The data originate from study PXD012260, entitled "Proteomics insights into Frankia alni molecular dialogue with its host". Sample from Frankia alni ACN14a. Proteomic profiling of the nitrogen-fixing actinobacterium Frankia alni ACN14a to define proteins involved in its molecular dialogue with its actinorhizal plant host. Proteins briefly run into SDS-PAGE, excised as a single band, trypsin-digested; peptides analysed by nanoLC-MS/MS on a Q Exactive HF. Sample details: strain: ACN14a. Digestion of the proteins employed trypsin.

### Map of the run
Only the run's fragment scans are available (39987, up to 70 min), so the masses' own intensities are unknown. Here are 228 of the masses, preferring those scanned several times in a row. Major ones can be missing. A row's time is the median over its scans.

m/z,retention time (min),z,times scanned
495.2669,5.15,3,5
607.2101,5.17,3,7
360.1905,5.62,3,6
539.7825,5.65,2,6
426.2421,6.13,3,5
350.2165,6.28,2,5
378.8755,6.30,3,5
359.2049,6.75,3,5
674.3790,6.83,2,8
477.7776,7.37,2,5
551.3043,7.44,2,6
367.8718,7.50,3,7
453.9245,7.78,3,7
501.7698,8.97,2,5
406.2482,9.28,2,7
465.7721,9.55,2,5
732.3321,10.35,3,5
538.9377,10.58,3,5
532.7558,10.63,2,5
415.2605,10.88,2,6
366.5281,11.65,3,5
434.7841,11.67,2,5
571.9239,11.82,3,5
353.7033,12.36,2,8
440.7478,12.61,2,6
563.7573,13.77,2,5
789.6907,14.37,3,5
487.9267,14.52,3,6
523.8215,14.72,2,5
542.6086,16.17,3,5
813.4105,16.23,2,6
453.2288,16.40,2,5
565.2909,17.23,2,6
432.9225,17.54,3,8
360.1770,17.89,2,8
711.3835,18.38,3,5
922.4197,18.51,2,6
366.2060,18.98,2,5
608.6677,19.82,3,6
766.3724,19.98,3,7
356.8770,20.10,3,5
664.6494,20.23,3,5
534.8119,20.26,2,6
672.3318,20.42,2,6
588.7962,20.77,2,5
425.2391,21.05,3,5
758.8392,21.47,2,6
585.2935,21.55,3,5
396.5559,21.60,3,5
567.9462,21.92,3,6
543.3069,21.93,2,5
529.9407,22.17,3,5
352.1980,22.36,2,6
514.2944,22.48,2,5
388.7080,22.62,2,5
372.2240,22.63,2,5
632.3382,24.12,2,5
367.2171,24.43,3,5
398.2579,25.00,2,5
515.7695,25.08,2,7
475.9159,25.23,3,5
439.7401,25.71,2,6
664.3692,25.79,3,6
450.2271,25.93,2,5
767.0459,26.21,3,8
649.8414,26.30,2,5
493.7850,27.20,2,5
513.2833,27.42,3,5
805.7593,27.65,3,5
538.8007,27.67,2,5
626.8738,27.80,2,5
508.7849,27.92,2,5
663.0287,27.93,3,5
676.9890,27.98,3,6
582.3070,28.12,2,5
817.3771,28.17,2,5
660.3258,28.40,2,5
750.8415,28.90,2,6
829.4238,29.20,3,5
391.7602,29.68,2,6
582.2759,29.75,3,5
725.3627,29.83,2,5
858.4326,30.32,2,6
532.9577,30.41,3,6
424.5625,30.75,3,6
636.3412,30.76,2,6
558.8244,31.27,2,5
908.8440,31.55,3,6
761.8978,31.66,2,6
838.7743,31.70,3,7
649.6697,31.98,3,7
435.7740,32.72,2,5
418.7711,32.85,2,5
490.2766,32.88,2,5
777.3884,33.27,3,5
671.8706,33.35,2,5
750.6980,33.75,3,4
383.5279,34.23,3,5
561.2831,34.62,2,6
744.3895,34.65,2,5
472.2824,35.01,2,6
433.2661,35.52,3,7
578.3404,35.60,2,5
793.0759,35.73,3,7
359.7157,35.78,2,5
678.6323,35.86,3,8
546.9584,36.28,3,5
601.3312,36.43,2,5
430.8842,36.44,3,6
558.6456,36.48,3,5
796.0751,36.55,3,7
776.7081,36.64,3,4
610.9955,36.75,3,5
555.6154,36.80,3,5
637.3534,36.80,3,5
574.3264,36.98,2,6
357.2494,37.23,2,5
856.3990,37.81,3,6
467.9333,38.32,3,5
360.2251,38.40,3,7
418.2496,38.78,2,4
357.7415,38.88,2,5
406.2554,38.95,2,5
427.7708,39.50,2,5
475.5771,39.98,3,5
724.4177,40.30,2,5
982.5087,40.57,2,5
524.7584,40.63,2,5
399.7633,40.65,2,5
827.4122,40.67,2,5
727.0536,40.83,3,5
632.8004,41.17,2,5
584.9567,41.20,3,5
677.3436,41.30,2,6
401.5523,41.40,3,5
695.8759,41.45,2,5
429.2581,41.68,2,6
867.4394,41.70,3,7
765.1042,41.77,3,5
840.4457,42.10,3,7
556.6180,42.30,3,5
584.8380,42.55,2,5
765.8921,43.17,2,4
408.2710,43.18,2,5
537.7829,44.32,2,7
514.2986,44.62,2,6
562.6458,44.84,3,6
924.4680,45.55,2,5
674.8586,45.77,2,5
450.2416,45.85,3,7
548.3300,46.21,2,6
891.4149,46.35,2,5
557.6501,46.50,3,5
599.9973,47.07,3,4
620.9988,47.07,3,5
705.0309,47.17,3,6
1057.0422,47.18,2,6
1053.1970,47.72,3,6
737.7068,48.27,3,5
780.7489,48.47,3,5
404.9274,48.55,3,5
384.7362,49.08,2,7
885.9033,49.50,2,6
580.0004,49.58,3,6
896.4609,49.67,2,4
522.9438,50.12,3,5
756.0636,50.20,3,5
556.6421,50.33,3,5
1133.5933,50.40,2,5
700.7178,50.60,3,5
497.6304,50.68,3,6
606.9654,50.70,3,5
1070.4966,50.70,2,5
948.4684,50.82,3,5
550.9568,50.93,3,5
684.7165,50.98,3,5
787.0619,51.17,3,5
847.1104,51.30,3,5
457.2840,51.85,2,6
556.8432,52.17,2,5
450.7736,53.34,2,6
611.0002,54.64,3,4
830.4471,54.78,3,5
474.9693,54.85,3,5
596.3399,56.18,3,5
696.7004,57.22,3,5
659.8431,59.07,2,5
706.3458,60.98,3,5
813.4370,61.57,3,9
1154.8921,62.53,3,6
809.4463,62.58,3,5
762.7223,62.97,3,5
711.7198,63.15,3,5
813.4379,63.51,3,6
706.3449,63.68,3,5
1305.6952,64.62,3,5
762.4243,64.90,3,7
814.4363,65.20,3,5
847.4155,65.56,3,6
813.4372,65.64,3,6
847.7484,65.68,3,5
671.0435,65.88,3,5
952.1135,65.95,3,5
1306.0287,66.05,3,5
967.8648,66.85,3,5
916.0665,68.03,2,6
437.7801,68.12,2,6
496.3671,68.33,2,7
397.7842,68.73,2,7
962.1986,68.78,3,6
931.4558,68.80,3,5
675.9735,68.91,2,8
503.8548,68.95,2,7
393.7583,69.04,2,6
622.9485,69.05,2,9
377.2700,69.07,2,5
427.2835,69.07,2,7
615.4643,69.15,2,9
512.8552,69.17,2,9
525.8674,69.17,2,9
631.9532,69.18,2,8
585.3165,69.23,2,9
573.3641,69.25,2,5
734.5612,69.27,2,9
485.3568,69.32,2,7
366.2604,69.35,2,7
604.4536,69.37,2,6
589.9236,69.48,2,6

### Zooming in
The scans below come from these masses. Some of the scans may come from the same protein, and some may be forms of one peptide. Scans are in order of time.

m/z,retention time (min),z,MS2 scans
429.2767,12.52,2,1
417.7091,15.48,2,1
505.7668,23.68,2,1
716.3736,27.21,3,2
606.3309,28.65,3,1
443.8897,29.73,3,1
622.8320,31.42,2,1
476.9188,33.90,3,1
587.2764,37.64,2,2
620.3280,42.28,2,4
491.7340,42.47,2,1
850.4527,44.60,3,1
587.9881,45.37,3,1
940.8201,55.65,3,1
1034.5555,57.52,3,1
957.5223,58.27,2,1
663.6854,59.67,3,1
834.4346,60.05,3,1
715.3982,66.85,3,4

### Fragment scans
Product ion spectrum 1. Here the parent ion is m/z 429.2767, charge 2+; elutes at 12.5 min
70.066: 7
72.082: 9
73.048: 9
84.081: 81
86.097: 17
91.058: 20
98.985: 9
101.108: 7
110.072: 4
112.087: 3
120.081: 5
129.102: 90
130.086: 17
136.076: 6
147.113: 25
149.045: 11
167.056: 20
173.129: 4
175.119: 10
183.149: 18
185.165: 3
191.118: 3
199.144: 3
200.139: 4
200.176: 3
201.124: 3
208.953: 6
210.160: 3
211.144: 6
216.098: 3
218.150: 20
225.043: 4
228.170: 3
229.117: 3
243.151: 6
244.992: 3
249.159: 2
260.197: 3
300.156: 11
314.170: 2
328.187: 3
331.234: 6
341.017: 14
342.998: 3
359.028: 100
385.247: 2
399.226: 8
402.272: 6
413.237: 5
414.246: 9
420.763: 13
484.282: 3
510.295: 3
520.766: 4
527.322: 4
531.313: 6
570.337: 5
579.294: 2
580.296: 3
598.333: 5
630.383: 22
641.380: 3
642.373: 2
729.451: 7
Candidate peptides:
#1 KVVEAIAK (confidence 99%)
Source protein: 1-deoxy-D-xylulose-5-phosphate synthase (dxs, Q0RNZ8)
Peak assignments:
72.08	immonium V
84.08	immonium K-NH3
86.10	immonium L/I
101.11	a1
129.10	y1-H2O
130.09	y1-NH3
147.11	y1
200.14	y2-H2O
200.18	a2
201.12	y2-NH3
210.16	b2-H2O
211.14	b2-NH3
218.15	y2
228.17	b2
300.16	internal VEA
314.17	internal EAI
328.19	internal VVE
331.23	y3
385.25	y4-NH3
399.23	internal VVEA
402.27	y4
413.24	internal VEAI
420.76	parent-NH3²⁺
510.30	b5-NH3
527.32	b5
531.31	y5
630.38	y6
729.45	y7

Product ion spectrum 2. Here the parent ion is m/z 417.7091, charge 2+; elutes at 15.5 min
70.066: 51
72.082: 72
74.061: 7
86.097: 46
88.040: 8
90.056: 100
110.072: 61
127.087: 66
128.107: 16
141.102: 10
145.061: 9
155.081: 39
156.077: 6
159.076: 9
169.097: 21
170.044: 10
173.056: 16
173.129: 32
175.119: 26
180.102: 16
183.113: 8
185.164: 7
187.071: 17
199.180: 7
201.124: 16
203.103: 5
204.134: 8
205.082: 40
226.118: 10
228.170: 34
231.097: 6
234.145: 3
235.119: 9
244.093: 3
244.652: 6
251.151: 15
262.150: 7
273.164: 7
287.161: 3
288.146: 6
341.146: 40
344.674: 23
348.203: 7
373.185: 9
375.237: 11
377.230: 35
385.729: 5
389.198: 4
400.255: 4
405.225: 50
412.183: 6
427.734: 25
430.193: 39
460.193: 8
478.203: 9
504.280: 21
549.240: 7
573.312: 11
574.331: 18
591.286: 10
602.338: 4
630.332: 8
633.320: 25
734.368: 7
Candidate peptides:
#1 GPLHPAGDA (confidence 99%)
Source protein: Aldo/keto reductase (FRAAL0602, Q0RT27)
Peak assignments:
70.07	immonium P
86.10	immonium L/I
88.04	immonium D
90.06	y1
110.07	immonium H
127.09	a2
141.10	internal PA-CO
145.06	internal GD-CO
155.08	b2
169.10	internal PA
173.06	internal GD
187.07	y2-H2O
205.08	y2
226.12	internal PAG
235.12	internal HP
244.09	y3-H2O
251.15	internal LH
287.16	b6²⁺
341.15	internal PAGD
348.20	internal PLH
373.19	b8²⁺
377.23	a4
389.20	y8²⁺
405.23	b4
412.18	y5-H2O
430.19	y5
549.24	y6-H2O
573.31	b6
602.34	a7
630.33	b7

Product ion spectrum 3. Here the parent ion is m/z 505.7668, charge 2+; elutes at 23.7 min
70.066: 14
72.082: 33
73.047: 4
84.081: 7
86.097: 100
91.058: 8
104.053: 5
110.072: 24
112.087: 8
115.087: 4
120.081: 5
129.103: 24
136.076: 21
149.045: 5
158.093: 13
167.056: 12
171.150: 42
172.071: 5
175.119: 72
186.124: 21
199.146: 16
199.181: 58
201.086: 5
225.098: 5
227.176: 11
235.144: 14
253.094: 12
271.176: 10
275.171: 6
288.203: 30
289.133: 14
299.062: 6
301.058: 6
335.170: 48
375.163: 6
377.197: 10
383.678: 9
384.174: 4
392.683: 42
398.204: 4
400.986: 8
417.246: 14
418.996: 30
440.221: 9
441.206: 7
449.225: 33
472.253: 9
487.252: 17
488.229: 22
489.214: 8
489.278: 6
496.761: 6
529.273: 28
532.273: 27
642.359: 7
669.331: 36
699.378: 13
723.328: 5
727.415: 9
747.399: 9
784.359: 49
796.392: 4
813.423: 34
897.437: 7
Candidate peptides:
#1 LLDHDELR (confidence 99%)
Source protein: 8-oxo-dGTP diphosphatase (mutT, Q0RCR6)
Peak assignments:
86.10	immonium L/I
110.07	immonium H
112.09	immonium R-NH3
158.09	y1-NH3
175.12	y1
199.18	a2
225.10	internal DH-CO
227.18	b2
253.09	internal DH
271.18	y2-NH3
288.20	y2
335.17	y5²⁺
383.68	y6-H2O²⁺
384.17	y6-NH3²⁺
392.68	y6²⁺
417.25	y3
440.22	y7-H2O²⁺
449.23	y7²⁺
496.76	parent-H2O²⁺
532.27	y4
669.33	y5
723.33	b6
784.36	y6
897.44	y7
Further peaks fit a co-eluting peptide: VVNGLGPAER, 2+, precursor 506.28. Ions: b2 199.15, y4 472.25, y5 529.27, y6 642.36, y7 699.38, y8 813.42

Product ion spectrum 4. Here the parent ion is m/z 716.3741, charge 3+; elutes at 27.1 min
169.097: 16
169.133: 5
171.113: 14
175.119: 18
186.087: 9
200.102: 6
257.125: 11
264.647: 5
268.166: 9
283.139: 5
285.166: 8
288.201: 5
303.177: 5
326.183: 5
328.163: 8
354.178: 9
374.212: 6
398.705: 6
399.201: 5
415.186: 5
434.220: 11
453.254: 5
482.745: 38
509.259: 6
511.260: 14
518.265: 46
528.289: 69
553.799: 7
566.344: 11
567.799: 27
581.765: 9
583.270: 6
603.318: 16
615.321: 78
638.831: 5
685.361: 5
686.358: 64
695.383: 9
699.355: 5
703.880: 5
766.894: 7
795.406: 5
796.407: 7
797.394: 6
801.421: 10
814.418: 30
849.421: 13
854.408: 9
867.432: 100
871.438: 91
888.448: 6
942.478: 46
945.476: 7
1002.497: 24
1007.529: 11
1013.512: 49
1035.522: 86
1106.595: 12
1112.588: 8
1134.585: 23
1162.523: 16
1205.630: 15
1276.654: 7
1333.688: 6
Candidate peptides:
#1 RQPALEGDPAVAAGQASPGAQR (confidence 90%)
Source protein: 1-deoxy-D-xylulose-5-phosphate synthase (dxs, Q0RNZ8)
Peak assignments:
169.10	internal PA
171.11	internal AV
175.12	y1
186.09	internal GQ
200.10	internal QA
257.13	internal AGQ
264.65	y5²⁺
268.17	internal PAV
285.17	b2
303.18	y2
328.16	internal AAGQ
354.18	internal PGAQ
374.21	y3
398.71	y8-H2O²⁺
399.20	y8-NH3²⁺
415.19	internal LEGD
434.22	b8²⁺
453.25	b4
482.75	b9²⁺
509.26	b10-H2O²⁺
511.26	y5-NH3
518.27	b10²⁺
528.29	y5
566.34	b5
567.80	b11²⁺
583.27	internal PALEGD
603.32	b12²⁺
615.32	y6
638.83	b13²⁺
686.36	y7
695.38	b6
766.89	b16²⁺
796.41	y8-H2O
797.39	y8-NH3
814.42	y8
849.42	b8-H2O
854.41	y9-NH3
867.43	b8
871.44	y9
942.48	y10
1007.53	a10
1013.51	y11
1035.52	b10
1106.60	a11
1112.59	y12
1134.59	b11
1205.63	b12
1276.65	b13
1333.69	b14

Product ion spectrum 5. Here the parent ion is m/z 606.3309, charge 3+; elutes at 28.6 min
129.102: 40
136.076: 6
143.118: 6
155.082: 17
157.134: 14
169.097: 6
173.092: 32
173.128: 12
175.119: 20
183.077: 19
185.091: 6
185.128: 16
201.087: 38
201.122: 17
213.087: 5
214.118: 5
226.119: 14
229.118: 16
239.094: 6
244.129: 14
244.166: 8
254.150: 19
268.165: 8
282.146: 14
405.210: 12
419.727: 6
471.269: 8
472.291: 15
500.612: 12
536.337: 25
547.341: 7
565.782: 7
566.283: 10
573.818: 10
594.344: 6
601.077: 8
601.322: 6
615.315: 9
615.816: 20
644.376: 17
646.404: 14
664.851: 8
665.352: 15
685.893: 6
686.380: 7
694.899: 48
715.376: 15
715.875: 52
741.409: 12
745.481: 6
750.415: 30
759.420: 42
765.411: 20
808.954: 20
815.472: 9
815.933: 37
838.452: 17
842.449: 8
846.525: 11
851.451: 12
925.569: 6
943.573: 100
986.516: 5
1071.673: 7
Candidate peptides:
#1 EAVETTDKPTVVRFPK (confidence 99%)
Source protein: 1-deoxy-D-xylulose-5-phosphate synthase (dxs, Q0RNZ8)
Peak assignments:
129.10	y1-H2O
173.09	a2
173.13	internal TV-CO
183.08	b2-H2O
201.09	b2
201.12	internal TV
229.12	internal VE
244.13	internal DK
244.17	y2
282.15	b3-H2O
472.29	y8²⁺
536.34	y9²⁺
547.34	y4
644.38	y11²⁺
646.40	y5
685.89	y12-H2O²⁺
686.38	y12-NH3²⁺
694.90	y12²⁺
750.42	y13-H2O²⁺
759.42	y13²⁺
808.95	y14²⁺
846.53	y7
925.57	y8-H2O
943.57	y8
1071.67	y9

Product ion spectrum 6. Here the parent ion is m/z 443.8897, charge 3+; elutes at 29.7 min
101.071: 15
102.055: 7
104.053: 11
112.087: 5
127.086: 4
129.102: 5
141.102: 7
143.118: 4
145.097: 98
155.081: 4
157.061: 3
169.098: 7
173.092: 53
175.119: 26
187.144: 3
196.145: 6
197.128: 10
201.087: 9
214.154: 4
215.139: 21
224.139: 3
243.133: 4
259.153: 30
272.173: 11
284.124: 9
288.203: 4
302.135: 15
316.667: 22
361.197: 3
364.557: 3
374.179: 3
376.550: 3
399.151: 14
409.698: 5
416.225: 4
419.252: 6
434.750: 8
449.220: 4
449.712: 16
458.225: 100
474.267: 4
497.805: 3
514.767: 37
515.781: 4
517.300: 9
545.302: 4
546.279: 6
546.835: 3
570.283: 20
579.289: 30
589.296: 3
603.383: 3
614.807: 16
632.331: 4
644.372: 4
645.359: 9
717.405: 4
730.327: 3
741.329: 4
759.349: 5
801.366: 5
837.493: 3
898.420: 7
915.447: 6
Candidate peptides:
#1 TAELPADDWRR (confidence 99%)
Source protein: Aldo/keto reductase (FRAAL0602, Q0RT27)
Peak assignments:
102.06	immonium E
112.09	immonium R-NH3
141.10	internal PA-CO
145.10	a2
155.08	b2-H2O
169.10	internal PA
173.09	b2
175.12	y1
201.09	internal AE
215.14	internal EL-CO
243.13	internal EL
259.15	y3²⁺
284.12	b3-H2O
302.14	b3
316.67	y4²⁺
374.18	y5²⁺
399.15	internal PADD
409.70	y6²⁺
449.22	y7-H2O²⁺
449.71	y7-NH3²⁺
458.23	y7²⁺
514.77	y8²⁺
517.30	y3
570.28	y9-H2O²⁺
579.29	y9²⁺
614.81	y10²⁺
632.33	y4
730.33	y5-NH3
741.33	internal PADDWR
801.37	y6-NH3
898.42	y7-NH3
915.45	y7

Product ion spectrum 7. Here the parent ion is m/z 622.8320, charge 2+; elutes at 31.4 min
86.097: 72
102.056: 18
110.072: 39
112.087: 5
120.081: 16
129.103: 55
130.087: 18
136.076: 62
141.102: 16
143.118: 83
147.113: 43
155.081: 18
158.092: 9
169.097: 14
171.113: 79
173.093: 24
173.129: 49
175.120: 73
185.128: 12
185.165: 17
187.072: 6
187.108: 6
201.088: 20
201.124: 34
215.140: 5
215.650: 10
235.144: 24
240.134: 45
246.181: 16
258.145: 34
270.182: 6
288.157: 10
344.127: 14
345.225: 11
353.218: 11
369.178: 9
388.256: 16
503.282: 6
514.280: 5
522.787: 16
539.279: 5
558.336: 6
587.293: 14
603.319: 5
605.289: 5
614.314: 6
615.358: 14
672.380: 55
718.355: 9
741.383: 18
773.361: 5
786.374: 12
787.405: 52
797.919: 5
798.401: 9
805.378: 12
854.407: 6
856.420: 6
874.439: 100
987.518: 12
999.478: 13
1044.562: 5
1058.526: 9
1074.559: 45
Candidate peptides:
#1 AVSLSDGGGGVAVR (confidence 99%)
Source protein: Phospholipid/glycerol acyltransferase domain-containing protein (FRAAL0743, Q0RSP4)
Peak assignments:
86.10	immonium L/I
112.09	immonium R-NH3
143.12	a2
158.09	y1-NH3
169.10	internal VS-H2O
171.11	b2
173.13	internal SL-CO
175.12	y1
187.11	internal VS
201.12	internal SL
240.13	b3-H2O
258.15	b3
270.18	internal VAV
288.16	internal SLS
345.23	y3
353.22	b4-H2O
558.34	y6
614.31	parent-NH3²⁺
615.36	y7
672.38	y8
787.41	y9
856.42	y10-H2O
874.44	y10
987.52	y11
1074.56	y12

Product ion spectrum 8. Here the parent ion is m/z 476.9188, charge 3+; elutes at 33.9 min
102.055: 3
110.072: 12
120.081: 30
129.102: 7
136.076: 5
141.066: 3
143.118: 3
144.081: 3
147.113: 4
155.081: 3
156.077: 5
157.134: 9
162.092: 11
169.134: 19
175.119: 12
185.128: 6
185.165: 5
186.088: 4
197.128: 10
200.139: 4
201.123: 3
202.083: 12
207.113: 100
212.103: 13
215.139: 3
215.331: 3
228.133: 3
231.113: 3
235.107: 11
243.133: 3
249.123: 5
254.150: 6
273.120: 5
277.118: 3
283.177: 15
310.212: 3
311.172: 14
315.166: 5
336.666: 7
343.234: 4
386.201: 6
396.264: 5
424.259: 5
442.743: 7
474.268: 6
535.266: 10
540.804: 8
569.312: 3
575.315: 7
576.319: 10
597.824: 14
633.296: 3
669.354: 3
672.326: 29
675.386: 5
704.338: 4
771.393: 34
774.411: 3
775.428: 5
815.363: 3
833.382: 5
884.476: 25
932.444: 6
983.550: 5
Candidate peptides:
#1 SFGGPVIVHC(+57.02)VTR (confidence 99%)
Source protein: 1-deoxy-D-xylulose-5-phosphate synthase (dxs, Q0RNZ8)
Peak assignments:
110.07	immonium H
120.08	immonium F
155.08	internal GP
169.13	internal PV-CO
175.12	y1
197.13	internal PV
201.12	internal VT
207.11	a2
212.10	internal GGP
235.11	b2
254.15	internal GPV
310.21	internal PVI
311.17	internal GGPV
336.67	y5²⁺
386.20	y6²⁺
442.74	y7²⁺
535.27	y4
540.80	y9²⁺
569.31	y10²⁺
597.82	y11²⁺
672.33	y5
771.39	y6
884.48	y7
983.55	y8
Further peaks fit a co-eluting peptide: IASNIVEAYDKAH, 3+, precursor 477.58. Ions: y1 156.08, b2 185.13, y5 633.30, y6 704.34, y7 833.38, y8 932.44

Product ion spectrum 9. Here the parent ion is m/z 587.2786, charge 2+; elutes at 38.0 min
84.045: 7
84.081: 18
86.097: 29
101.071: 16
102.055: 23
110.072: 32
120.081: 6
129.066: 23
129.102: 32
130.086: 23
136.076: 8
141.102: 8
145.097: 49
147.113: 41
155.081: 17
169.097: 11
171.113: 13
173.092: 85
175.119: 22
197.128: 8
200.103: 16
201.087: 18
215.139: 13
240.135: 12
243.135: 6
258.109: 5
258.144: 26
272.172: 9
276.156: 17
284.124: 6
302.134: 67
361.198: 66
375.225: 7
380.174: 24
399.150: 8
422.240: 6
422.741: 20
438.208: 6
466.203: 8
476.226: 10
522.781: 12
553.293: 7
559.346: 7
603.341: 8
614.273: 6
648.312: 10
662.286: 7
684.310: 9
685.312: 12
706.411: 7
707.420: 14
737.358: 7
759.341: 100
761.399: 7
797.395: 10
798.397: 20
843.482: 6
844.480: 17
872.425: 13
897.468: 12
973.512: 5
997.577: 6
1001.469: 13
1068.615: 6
Relative to scan 6, this peptide measures about 156.10 Da lighter. Recurring here: that scan's b2, b3 and y1. Shifted by that mass, divided by the ion's charge: that scan's y3 to 361.20 (y2 here), y4 to 476.23 (y3 here), y7 to 759.34 (y6 here), y7²⁺ to 380.17 (y6²⁺ here).
Candidate peptides:
#1 TAELPADDWR (confidence 99%)
Source protein: Aldo/keto reductase (FRAAL0602, Q0RT27)
Peak assignments:
84.05	immonium E-H2O
86.10	immonium L/I
102.06	immonium E
141.10	internal PA-CO
145.10	a2
155.08	b2-H2O
169.10	internal PA
173.09	b2
175.12	y1
201.09	internal AE
215.14	internal EL-CO
243.14	internal EL
284.12	b3-H2O
302.13	b3
361.20	y2
380.17	y6²⁺
399.15	internal PADD
476.23	y3
662.29	y5
759.34	y6
872.43	y7
1001.47	y8

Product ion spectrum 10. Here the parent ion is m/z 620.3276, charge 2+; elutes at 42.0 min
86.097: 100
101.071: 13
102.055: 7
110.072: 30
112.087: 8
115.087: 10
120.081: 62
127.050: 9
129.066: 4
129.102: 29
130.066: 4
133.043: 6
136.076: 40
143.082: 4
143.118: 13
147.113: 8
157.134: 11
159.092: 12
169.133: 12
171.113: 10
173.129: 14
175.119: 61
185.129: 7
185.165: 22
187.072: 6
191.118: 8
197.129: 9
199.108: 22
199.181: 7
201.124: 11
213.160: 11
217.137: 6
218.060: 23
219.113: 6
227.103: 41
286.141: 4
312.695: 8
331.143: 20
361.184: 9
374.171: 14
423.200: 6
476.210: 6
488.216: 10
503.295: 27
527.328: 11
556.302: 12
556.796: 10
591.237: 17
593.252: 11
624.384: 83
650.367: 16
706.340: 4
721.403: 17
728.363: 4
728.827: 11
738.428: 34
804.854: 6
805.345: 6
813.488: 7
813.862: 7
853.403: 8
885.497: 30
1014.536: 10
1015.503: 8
Candidate peptides:
#1 GAPEFNPPALAR (confidence 99%)
Source protein: Aldo/keto reductase (FRAAL0602, Q0RT27)
Peak assignments:
86.10	immonium L/I
101.07	a2
102.06	immonium E
112.09	immonium R-NH3
120.08	immonium F
129.07	b2
157.13	internal AL-CO
175.12	y1
185.13	internal AL
199.11	internal PE-CO
227.10	internal PE
312.70	y6²⁺
374.17	internal PEF
488.22	internal PEFN
527.33	y5
556.30	y10²⁺
624.38	y6
721.40	y7-NH3
738.43	y7
885.50	y8
1014.54	y9

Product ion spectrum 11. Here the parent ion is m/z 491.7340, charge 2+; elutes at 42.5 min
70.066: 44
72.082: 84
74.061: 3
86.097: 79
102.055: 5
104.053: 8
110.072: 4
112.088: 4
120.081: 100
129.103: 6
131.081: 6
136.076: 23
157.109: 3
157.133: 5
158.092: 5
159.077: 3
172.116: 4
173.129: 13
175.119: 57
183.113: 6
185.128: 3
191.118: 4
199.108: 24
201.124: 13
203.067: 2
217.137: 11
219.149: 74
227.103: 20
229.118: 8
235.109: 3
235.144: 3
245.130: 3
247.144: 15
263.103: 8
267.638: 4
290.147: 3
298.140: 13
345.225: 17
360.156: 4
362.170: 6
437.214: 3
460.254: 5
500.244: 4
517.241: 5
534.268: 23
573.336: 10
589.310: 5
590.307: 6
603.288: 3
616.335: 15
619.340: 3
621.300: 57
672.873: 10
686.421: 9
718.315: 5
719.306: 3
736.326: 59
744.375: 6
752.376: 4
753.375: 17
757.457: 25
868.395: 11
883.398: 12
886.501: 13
Candidate peptides:
#1 VFDSPFDR (confidence 99%)
Source protein: 1-deoxy-D-xylulose-5-phosphate synthase (dxs, Q0RNZ8)
Peak assignments:
70.07	immonium P
72.08	immonium V
112.09	immonium R-NH3
120.08	immonium F
157.11	y1-H2O
158.09	y1-NH3
175.12	y1
203.07	internal DS
219.15	a2
235.11	internal FD-CO
245.13	internal PF
247.14	b2
263.10	internal FD
267.64	y4²⁺
290.15	y2
360.16	y6-NH3²⁺
362.17	b3
437.21	y3
517.24	y4-NH3
534.27	y4
603.29	y5-H2O
621.30	y5
718.32	y6-H2O
719.31	y6-NH3
736.33	y6
883.40	y7

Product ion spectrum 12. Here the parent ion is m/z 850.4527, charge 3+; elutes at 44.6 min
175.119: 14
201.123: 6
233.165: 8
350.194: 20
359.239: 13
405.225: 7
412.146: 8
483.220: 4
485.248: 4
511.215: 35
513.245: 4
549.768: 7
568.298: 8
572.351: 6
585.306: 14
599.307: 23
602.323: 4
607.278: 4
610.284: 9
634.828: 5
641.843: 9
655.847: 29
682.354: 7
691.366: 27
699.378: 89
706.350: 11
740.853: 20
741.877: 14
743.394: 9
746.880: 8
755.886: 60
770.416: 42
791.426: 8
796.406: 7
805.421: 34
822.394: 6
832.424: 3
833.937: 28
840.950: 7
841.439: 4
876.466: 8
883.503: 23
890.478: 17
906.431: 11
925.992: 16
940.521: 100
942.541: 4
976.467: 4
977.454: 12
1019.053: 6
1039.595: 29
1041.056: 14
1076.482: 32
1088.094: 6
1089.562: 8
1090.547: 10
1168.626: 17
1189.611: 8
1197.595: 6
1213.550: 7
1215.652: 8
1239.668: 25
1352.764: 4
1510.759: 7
Candidate peptides:
#1 FLDHGKRDEVIAEVGLAPQDLAR (confidence 99%)
Source protein: 1-deoxy-D-xylulose-5-phosphate synthase (dxs, Q0RNZ8)
Peak assignments:
175.12	y1
233.17	a2
350.19	y6²⁺
359.24	y3
485.25	b8²⁺
513.25	b4
549.77	b9²⁺
585.31	y5-NH3
599.31	b10²⁺
602.32	y5
655.85	b11²⁺
682.35	y6-NH3
691.37	b12²⁺
699.38	y6
746.88	b13-H2O²⁺
755.89	b13²⁺
770.42	y7
796.41	b14-H2O²⁺
805.42	b14²⁺
833.94	b15²⁺
883.50	y8
890.48	b16²⁺
925.99	b17²⁺
940.52	y9
1019.05	y19²⁺
1039.60	y10
1168.63	y11
1197.60	b10
1239.67	y12
1352.76	y13
1510.76	b13

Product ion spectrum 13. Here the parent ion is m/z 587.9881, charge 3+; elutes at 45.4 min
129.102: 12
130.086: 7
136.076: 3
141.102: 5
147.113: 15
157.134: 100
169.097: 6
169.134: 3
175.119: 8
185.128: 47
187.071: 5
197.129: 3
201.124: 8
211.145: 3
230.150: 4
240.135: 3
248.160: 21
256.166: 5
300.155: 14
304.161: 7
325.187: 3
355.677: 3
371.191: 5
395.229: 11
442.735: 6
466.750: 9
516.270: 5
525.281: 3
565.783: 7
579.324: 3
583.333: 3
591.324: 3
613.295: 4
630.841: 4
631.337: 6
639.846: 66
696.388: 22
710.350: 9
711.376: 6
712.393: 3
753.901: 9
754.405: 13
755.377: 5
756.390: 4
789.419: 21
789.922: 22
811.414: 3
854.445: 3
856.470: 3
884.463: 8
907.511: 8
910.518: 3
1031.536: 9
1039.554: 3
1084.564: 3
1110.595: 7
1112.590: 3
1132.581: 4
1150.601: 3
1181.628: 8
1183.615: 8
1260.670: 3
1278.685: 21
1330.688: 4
Candidate peptides:
#1 ALADLPAAERPYVFTK (confidence 99%)
Source protein: Aldo/keto reductase (FRAAL0602, Q0RT27)
Peak assignments:
129.10	y1-H2O
130.09	y1-NH3
136.08	immonium Y
141.10	internal PA-CO
147.11	y1
157.13	a2
169.10	internal PA
185.13	b2
187.07	internal AD
211.15	internal LP
230.15	y2-H2O
240.14	internal PAA
248.16	y2
256.17	b3
300.16	internal LAD
371.19	b4
395.23	y3
525.28	internal PAAER
591.32	y10²⁺
630.84	y11-H2O²⁺
631.34	y11-NH3²⁺
639.85	y11²⁺
696.39	y12²⁺
753.90	y13²⁺
754.41	y13²⁺+i
789.42	y14²⁺
789.92	y14²⁺+i
910.52	y7
1039.55	y8
1110.60	y9
1181.63	y10
1260.67	y11-H2O
1278.69	y11
Further peaks fit a co-eluting peptide: HLFDLEVPVQATHVR, 3+, precursor 587.65. Ions: y1 175.12, y5 583.33, b6 755.38, b7 854.45, y8 907.51

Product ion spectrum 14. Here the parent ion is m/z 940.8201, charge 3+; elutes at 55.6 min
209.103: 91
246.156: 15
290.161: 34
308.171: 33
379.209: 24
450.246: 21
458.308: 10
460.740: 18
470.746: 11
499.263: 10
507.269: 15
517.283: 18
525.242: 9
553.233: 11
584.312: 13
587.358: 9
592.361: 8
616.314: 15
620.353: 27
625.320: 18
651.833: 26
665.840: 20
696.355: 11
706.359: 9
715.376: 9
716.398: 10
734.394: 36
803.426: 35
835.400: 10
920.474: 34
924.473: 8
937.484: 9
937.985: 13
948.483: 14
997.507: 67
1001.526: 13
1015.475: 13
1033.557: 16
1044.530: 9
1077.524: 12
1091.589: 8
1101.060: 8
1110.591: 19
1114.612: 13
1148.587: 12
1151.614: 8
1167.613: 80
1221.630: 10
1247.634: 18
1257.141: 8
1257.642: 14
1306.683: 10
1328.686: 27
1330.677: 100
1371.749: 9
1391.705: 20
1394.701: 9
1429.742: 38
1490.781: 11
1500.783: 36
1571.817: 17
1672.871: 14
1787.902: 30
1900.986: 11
Candidate peptides:
#1 HAVAAGINWIDTAAVYGLGHSEELVAR (confidence 99%)
Source protein: Aldo/keto reductase (FRAAL0602, Q0RT27)
Peak assignments:
209.10	b2
246.16	y2
290.16	b3-H2O
308.17	b3
379.21	b4
450.25	b5
458.31	y4
460.74	b9²⁺
470.75	y8²⁺
507.27	b6
517.28	b10²⁺
584.31	y11²⁺
587.36	y5
592.36	a7
616.31	b12-H2O²⁺
620.35	b7
625.32	b12²⁺
651.83	b13-H2O²⁺
665.84	y12²⁺
696.36	b14²⁺
715.38	y13²⁺
716.40	y6
734.39	b8
803.43	y7
920.47	b9
997.51	y9
1033.56	b10
1101.06	y20²⁺
1110.59	y10
1148.59	b11
1167.61	y11
1221.63	y23²⁺
1257.14	y24²⁺
1257.64	y24²⁺+i
1306.68	y25²⁺
1330.68	y12
1391.71	b14
1429.74	y13
1490.78	b15
1500.78	y14
1571.82	y15
1672.87	y16
1787.90	y17
1900.99	y18

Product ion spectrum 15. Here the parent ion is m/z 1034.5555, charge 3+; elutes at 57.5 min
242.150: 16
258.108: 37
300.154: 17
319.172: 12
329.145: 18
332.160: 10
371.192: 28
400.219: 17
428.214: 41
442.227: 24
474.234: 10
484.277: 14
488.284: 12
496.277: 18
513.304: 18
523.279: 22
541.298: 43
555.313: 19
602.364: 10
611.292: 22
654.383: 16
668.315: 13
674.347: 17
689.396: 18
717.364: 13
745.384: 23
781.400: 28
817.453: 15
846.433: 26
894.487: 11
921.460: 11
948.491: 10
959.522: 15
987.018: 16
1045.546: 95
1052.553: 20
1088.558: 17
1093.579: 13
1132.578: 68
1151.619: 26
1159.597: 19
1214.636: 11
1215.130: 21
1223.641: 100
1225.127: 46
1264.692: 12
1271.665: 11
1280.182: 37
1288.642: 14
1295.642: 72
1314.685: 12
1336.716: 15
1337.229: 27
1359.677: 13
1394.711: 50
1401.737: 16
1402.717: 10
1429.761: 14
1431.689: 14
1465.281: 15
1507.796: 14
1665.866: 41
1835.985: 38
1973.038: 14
Candidate peptides:
#1 AVAGEILPYAAAHGIGTIVYSPMQSGLLSGR via the M+2 peak (confidence 99%)
Source protein: Aldo/keto reductase (FRAAL0602, Q0RT27)
Peak assignments:
242.15	b3
258.11	internal AGE
300.15	internal GEI
319.17	y3
332.16	internal PYA
371.19	internal AGEI
400.22	a5
428.21	b5
474.23	internal PYAAA
513.30	a6
523.28	y10²⁺
541.30	b6
602.36	y6
611.29	internal PYAAAH
654.38	b7
689.40	y7
817.45	y8
948.49	y9
987.02	y19²⁺
1045.55	y10
1093.58	y22²⁺
1132.58	y11
1214.64	y24-H2O²⁺
1215.13	y24-NH3²⁺
1223.64	y24²⁺
1271.67	y25-NH3²⁺
1280.18	y25²⁺
1295.64	y12
1336.72	y26²⁺
1337.23	y26²⁺+i
1394.71	y13
1429.76	y28²⁺
1465.28	y29²⁺
1507.80	y14
1665.87	y16
1835.99	y18
1973.04	y19

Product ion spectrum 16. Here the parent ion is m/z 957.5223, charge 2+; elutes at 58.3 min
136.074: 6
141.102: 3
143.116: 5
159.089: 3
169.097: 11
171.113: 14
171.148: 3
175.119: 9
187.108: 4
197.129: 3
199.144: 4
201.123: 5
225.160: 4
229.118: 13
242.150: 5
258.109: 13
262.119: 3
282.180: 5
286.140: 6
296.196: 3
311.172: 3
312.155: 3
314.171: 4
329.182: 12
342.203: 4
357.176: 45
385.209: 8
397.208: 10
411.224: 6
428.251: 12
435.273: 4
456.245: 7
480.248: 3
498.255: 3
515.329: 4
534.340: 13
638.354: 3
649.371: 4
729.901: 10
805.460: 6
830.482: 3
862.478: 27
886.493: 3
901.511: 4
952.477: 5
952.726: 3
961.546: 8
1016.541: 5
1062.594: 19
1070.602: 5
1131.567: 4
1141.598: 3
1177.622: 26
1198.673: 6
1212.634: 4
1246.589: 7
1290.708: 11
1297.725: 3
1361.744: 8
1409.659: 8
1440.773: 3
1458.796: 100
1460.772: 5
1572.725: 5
Candidate peptides:
#1 VAADVPAIDTVGGVDVLFR (confidence 99%)
Source protein: 1-deoxy-D-xylulose-5-phosphate synthase (dxs, Q0RNZ8)
Peak assignments:
141.10	internal PA-CO
143.12	a2
169.10	internal PA
171.11	b2
175.12	y1
197.13	internal VP
201.12	internal TV
229.12	internal ID
242.15	b3
258.11	internal AAD
282.18	internal PAI
286.14	internal ADV
312.16	internal DVP
314.17	internal VDV
329.18	a4
357.18	b4
397.21	internal PAID
428.25	a5
435.27	y3
456.25	b5
498.26	internal PAIDT
534.34	y4
649.37	y5
729.90	y14²⁺
805.46	y7
862.48	y8
961.55	y9
1062.59	y10
1177.62	y11
1290.71	y12
1361.74	y13
1440.77	y14-H2O
1458.80	y14

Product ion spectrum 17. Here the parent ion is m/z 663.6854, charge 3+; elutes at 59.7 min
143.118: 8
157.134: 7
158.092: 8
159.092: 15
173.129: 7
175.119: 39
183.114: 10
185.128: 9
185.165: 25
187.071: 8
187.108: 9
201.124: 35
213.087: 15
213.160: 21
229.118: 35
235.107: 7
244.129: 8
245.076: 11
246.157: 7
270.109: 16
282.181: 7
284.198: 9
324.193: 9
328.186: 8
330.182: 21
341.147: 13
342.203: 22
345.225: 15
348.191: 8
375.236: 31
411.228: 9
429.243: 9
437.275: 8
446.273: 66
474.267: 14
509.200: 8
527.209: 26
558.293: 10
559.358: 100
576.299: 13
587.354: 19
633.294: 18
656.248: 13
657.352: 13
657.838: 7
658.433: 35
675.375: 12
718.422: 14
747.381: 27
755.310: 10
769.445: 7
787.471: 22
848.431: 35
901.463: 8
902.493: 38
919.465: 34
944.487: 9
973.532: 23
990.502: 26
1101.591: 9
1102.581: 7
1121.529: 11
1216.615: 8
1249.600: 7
Candidate peptides:
#1 EVLLVSVGAMAATC(+57.02)LEVAR (confidence 99%)
Source protein: 1-deoxy-D-xylulose-5-phosphate synthase (dxs, Q0RNZ8)
Peak assignments:
158.09	y1-NH3
175.12	y1
201.12	a2
229.12	b2
244.13	internal SVG
246.16	y2
324.19	b3-H2O
342.20	b3
345.23	y3
437.28	b4-H2O
474.27	y4
587.35	y5
747.38	y6
848.43	y7
901.46	y8-H2O
919.47	y8
990.50	y9
1249.60	y12
Further peaks fit a co-eluting peptide: FSLVEVPDGAADEVIASLR, 3+, precursor 663.35. Ions: b2 235.11, b3 348.19, y3 375.24, y4 446.27, y5 559.36, b5 576.30, b6 675.38, y7 787.47, y8 902.49, y9 973.53, y11 1101.59, y12 1216.62

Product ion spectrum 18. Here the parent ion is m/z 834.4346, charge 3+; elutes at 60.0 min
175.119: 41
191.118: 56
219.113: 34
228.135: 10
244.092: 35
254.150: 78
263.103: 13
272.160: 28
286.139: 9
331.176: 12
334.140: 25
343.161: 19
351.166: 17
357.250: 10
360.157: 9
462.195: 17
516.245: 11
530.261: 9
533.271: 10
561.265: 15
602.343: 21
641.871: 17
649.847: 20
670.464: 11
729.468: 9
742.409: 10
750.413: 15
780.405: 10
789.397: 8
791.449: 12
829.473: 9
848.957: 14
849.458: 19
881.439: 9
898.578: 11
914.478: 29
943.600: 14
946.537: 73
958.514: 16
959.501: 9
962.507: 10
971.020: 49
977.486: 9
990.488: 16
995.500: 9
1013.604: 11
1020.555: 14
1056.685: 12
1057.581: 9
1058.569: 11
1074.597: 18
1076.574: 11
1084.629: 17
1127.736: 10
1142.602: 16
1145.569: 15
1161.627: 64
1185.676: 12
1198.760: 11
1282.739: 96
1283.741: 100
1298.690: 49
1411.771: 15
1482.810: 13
Candidate peptides:
#1 AFDQVLMDVALHSQPVTFVLDR (confidence 99%)
Source protein: 1-deoxy-D-xylulose-5-phosphate synthase (dxs, Q0RNZ8)
Peak assignments:
175.12	y1
191.12	a2
219.11	b2
228.14	internal QV
244.09	internal DQ
263.10	internal FD
286.14	internal DVA
334.14	b3
343.16	internal DQV
360.16	internal LMD
462.20	b4
533.27	a5
561.27	b5
649.85	y11²⁺
750.41	y6
791.45	y14²⁺
848.96	y15²⁺
849.46	y15²⁺+i
914.48	y16²⁺
946.54	y8
962.51	y17-NH3²⁺
971.02	y17²⁺
1020.56	y18²⁺
1074.60	y9
1161.63	y10
1298.69	y11
1411.77	y12
1482.81	y13

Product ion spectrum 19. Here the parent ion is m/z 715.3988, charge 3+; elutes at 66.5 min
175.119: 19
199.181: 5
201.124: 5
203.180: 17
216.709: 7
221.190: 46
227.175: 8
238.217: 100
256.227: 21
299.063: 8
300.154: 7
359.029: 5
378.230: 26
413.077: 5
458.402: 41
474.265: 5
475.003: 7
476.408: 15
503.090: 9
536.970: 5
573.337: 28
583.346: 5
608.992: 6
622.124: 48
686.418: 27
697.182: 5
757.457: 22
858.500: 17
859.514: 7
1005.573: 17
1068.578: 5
Candidate peptides: unknown
Part of the spectrum fits: ILADLAVNDAAAFTALVEVAR, 3+, precursor 715.06. Ions: y1 175.12, b2 227.18, y4 474.27, y5 573.34, y6 686.42, y7 757.46, y8 858.50, y9 1005.57

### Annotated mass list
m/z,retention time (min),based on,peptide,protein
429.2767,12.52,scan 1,KVVEAIAK,dxs
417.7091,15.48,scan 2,GPLHPAGDA,Aldo/keto reductase (Q0RT27)
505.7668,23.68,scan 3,LLDHDELR,mutT
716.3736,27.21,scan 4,RQPALEGDPAVAAGQASPGAQR,dxs
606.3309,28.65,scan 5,EAVETTDKPTVVRFPK,dxs
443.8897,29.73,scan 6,TAELPADDWRR,Aldo/keto reductase (Q0RT27)
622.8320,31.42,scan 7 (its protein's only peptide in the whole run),AVSLSDGGGGVAVR,Phospholipid/glycerol acyltransferase domain-containing protein (Q0RSP4) (rests on one peptide)
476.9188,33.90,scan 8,SFGGPVIVHC(+57.02)VTR,dxs
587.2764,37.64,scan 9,TAELPADDWR,Aldo/keto reductase (Q0RT27)
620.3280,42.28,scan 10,GAPEFNPPALAR,Aldo/keto reductase (Q0RT27)
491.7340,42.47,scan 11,VFDSPFDR,dxs
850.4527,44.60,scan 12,FLDHGKRDEVIAEVGLAPQDLAR,dxs
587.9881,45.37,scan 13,ALADLPAAERPYVFTK,Aldo/keto reductase (Q0RT27)
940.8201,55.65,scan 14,HAVAAGINWIDTAAVYGLGHSEELVAR,Aldo/keto reductase (Q0RT27)
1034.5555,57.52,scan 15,AVAGEILPYAAAHGIGTIVYSPMQSGLLSGR via the M+2 peak,Aldo/keto reductase (Q0RT27)
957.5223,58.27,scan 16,VAADVPAIDTVGGVDVLFR,dxs
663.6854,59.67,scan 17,EVLLVSVGAMAATC(+57.02)LEVAR,dxs
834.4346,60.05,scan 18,AFDQVLMDVALHSQPVTFVLDR,dxs
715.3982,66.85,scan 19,not assigned,-

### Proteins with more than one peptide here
- Scans 1, 4, 5, 8, 11, 12, 16, 17 and 18: 9 peptides of 1-deoxy-D-xylulose-5-phosphate synthase (dxs, Q0RNZ8). These scans cover residues 122-129, 331-343, 459-480, 523-538, 541-559, 568-586 and 658-710 of its 719 residues.
- Scans 2, 6, 9, 10, 13, 14 and 15: 7 peptides of Aldo/keto reductase (FRAAL0602, Q0RT27). These scans cover residues 36-78, 183-213, 219-241 and 318-326 of its 326 residues.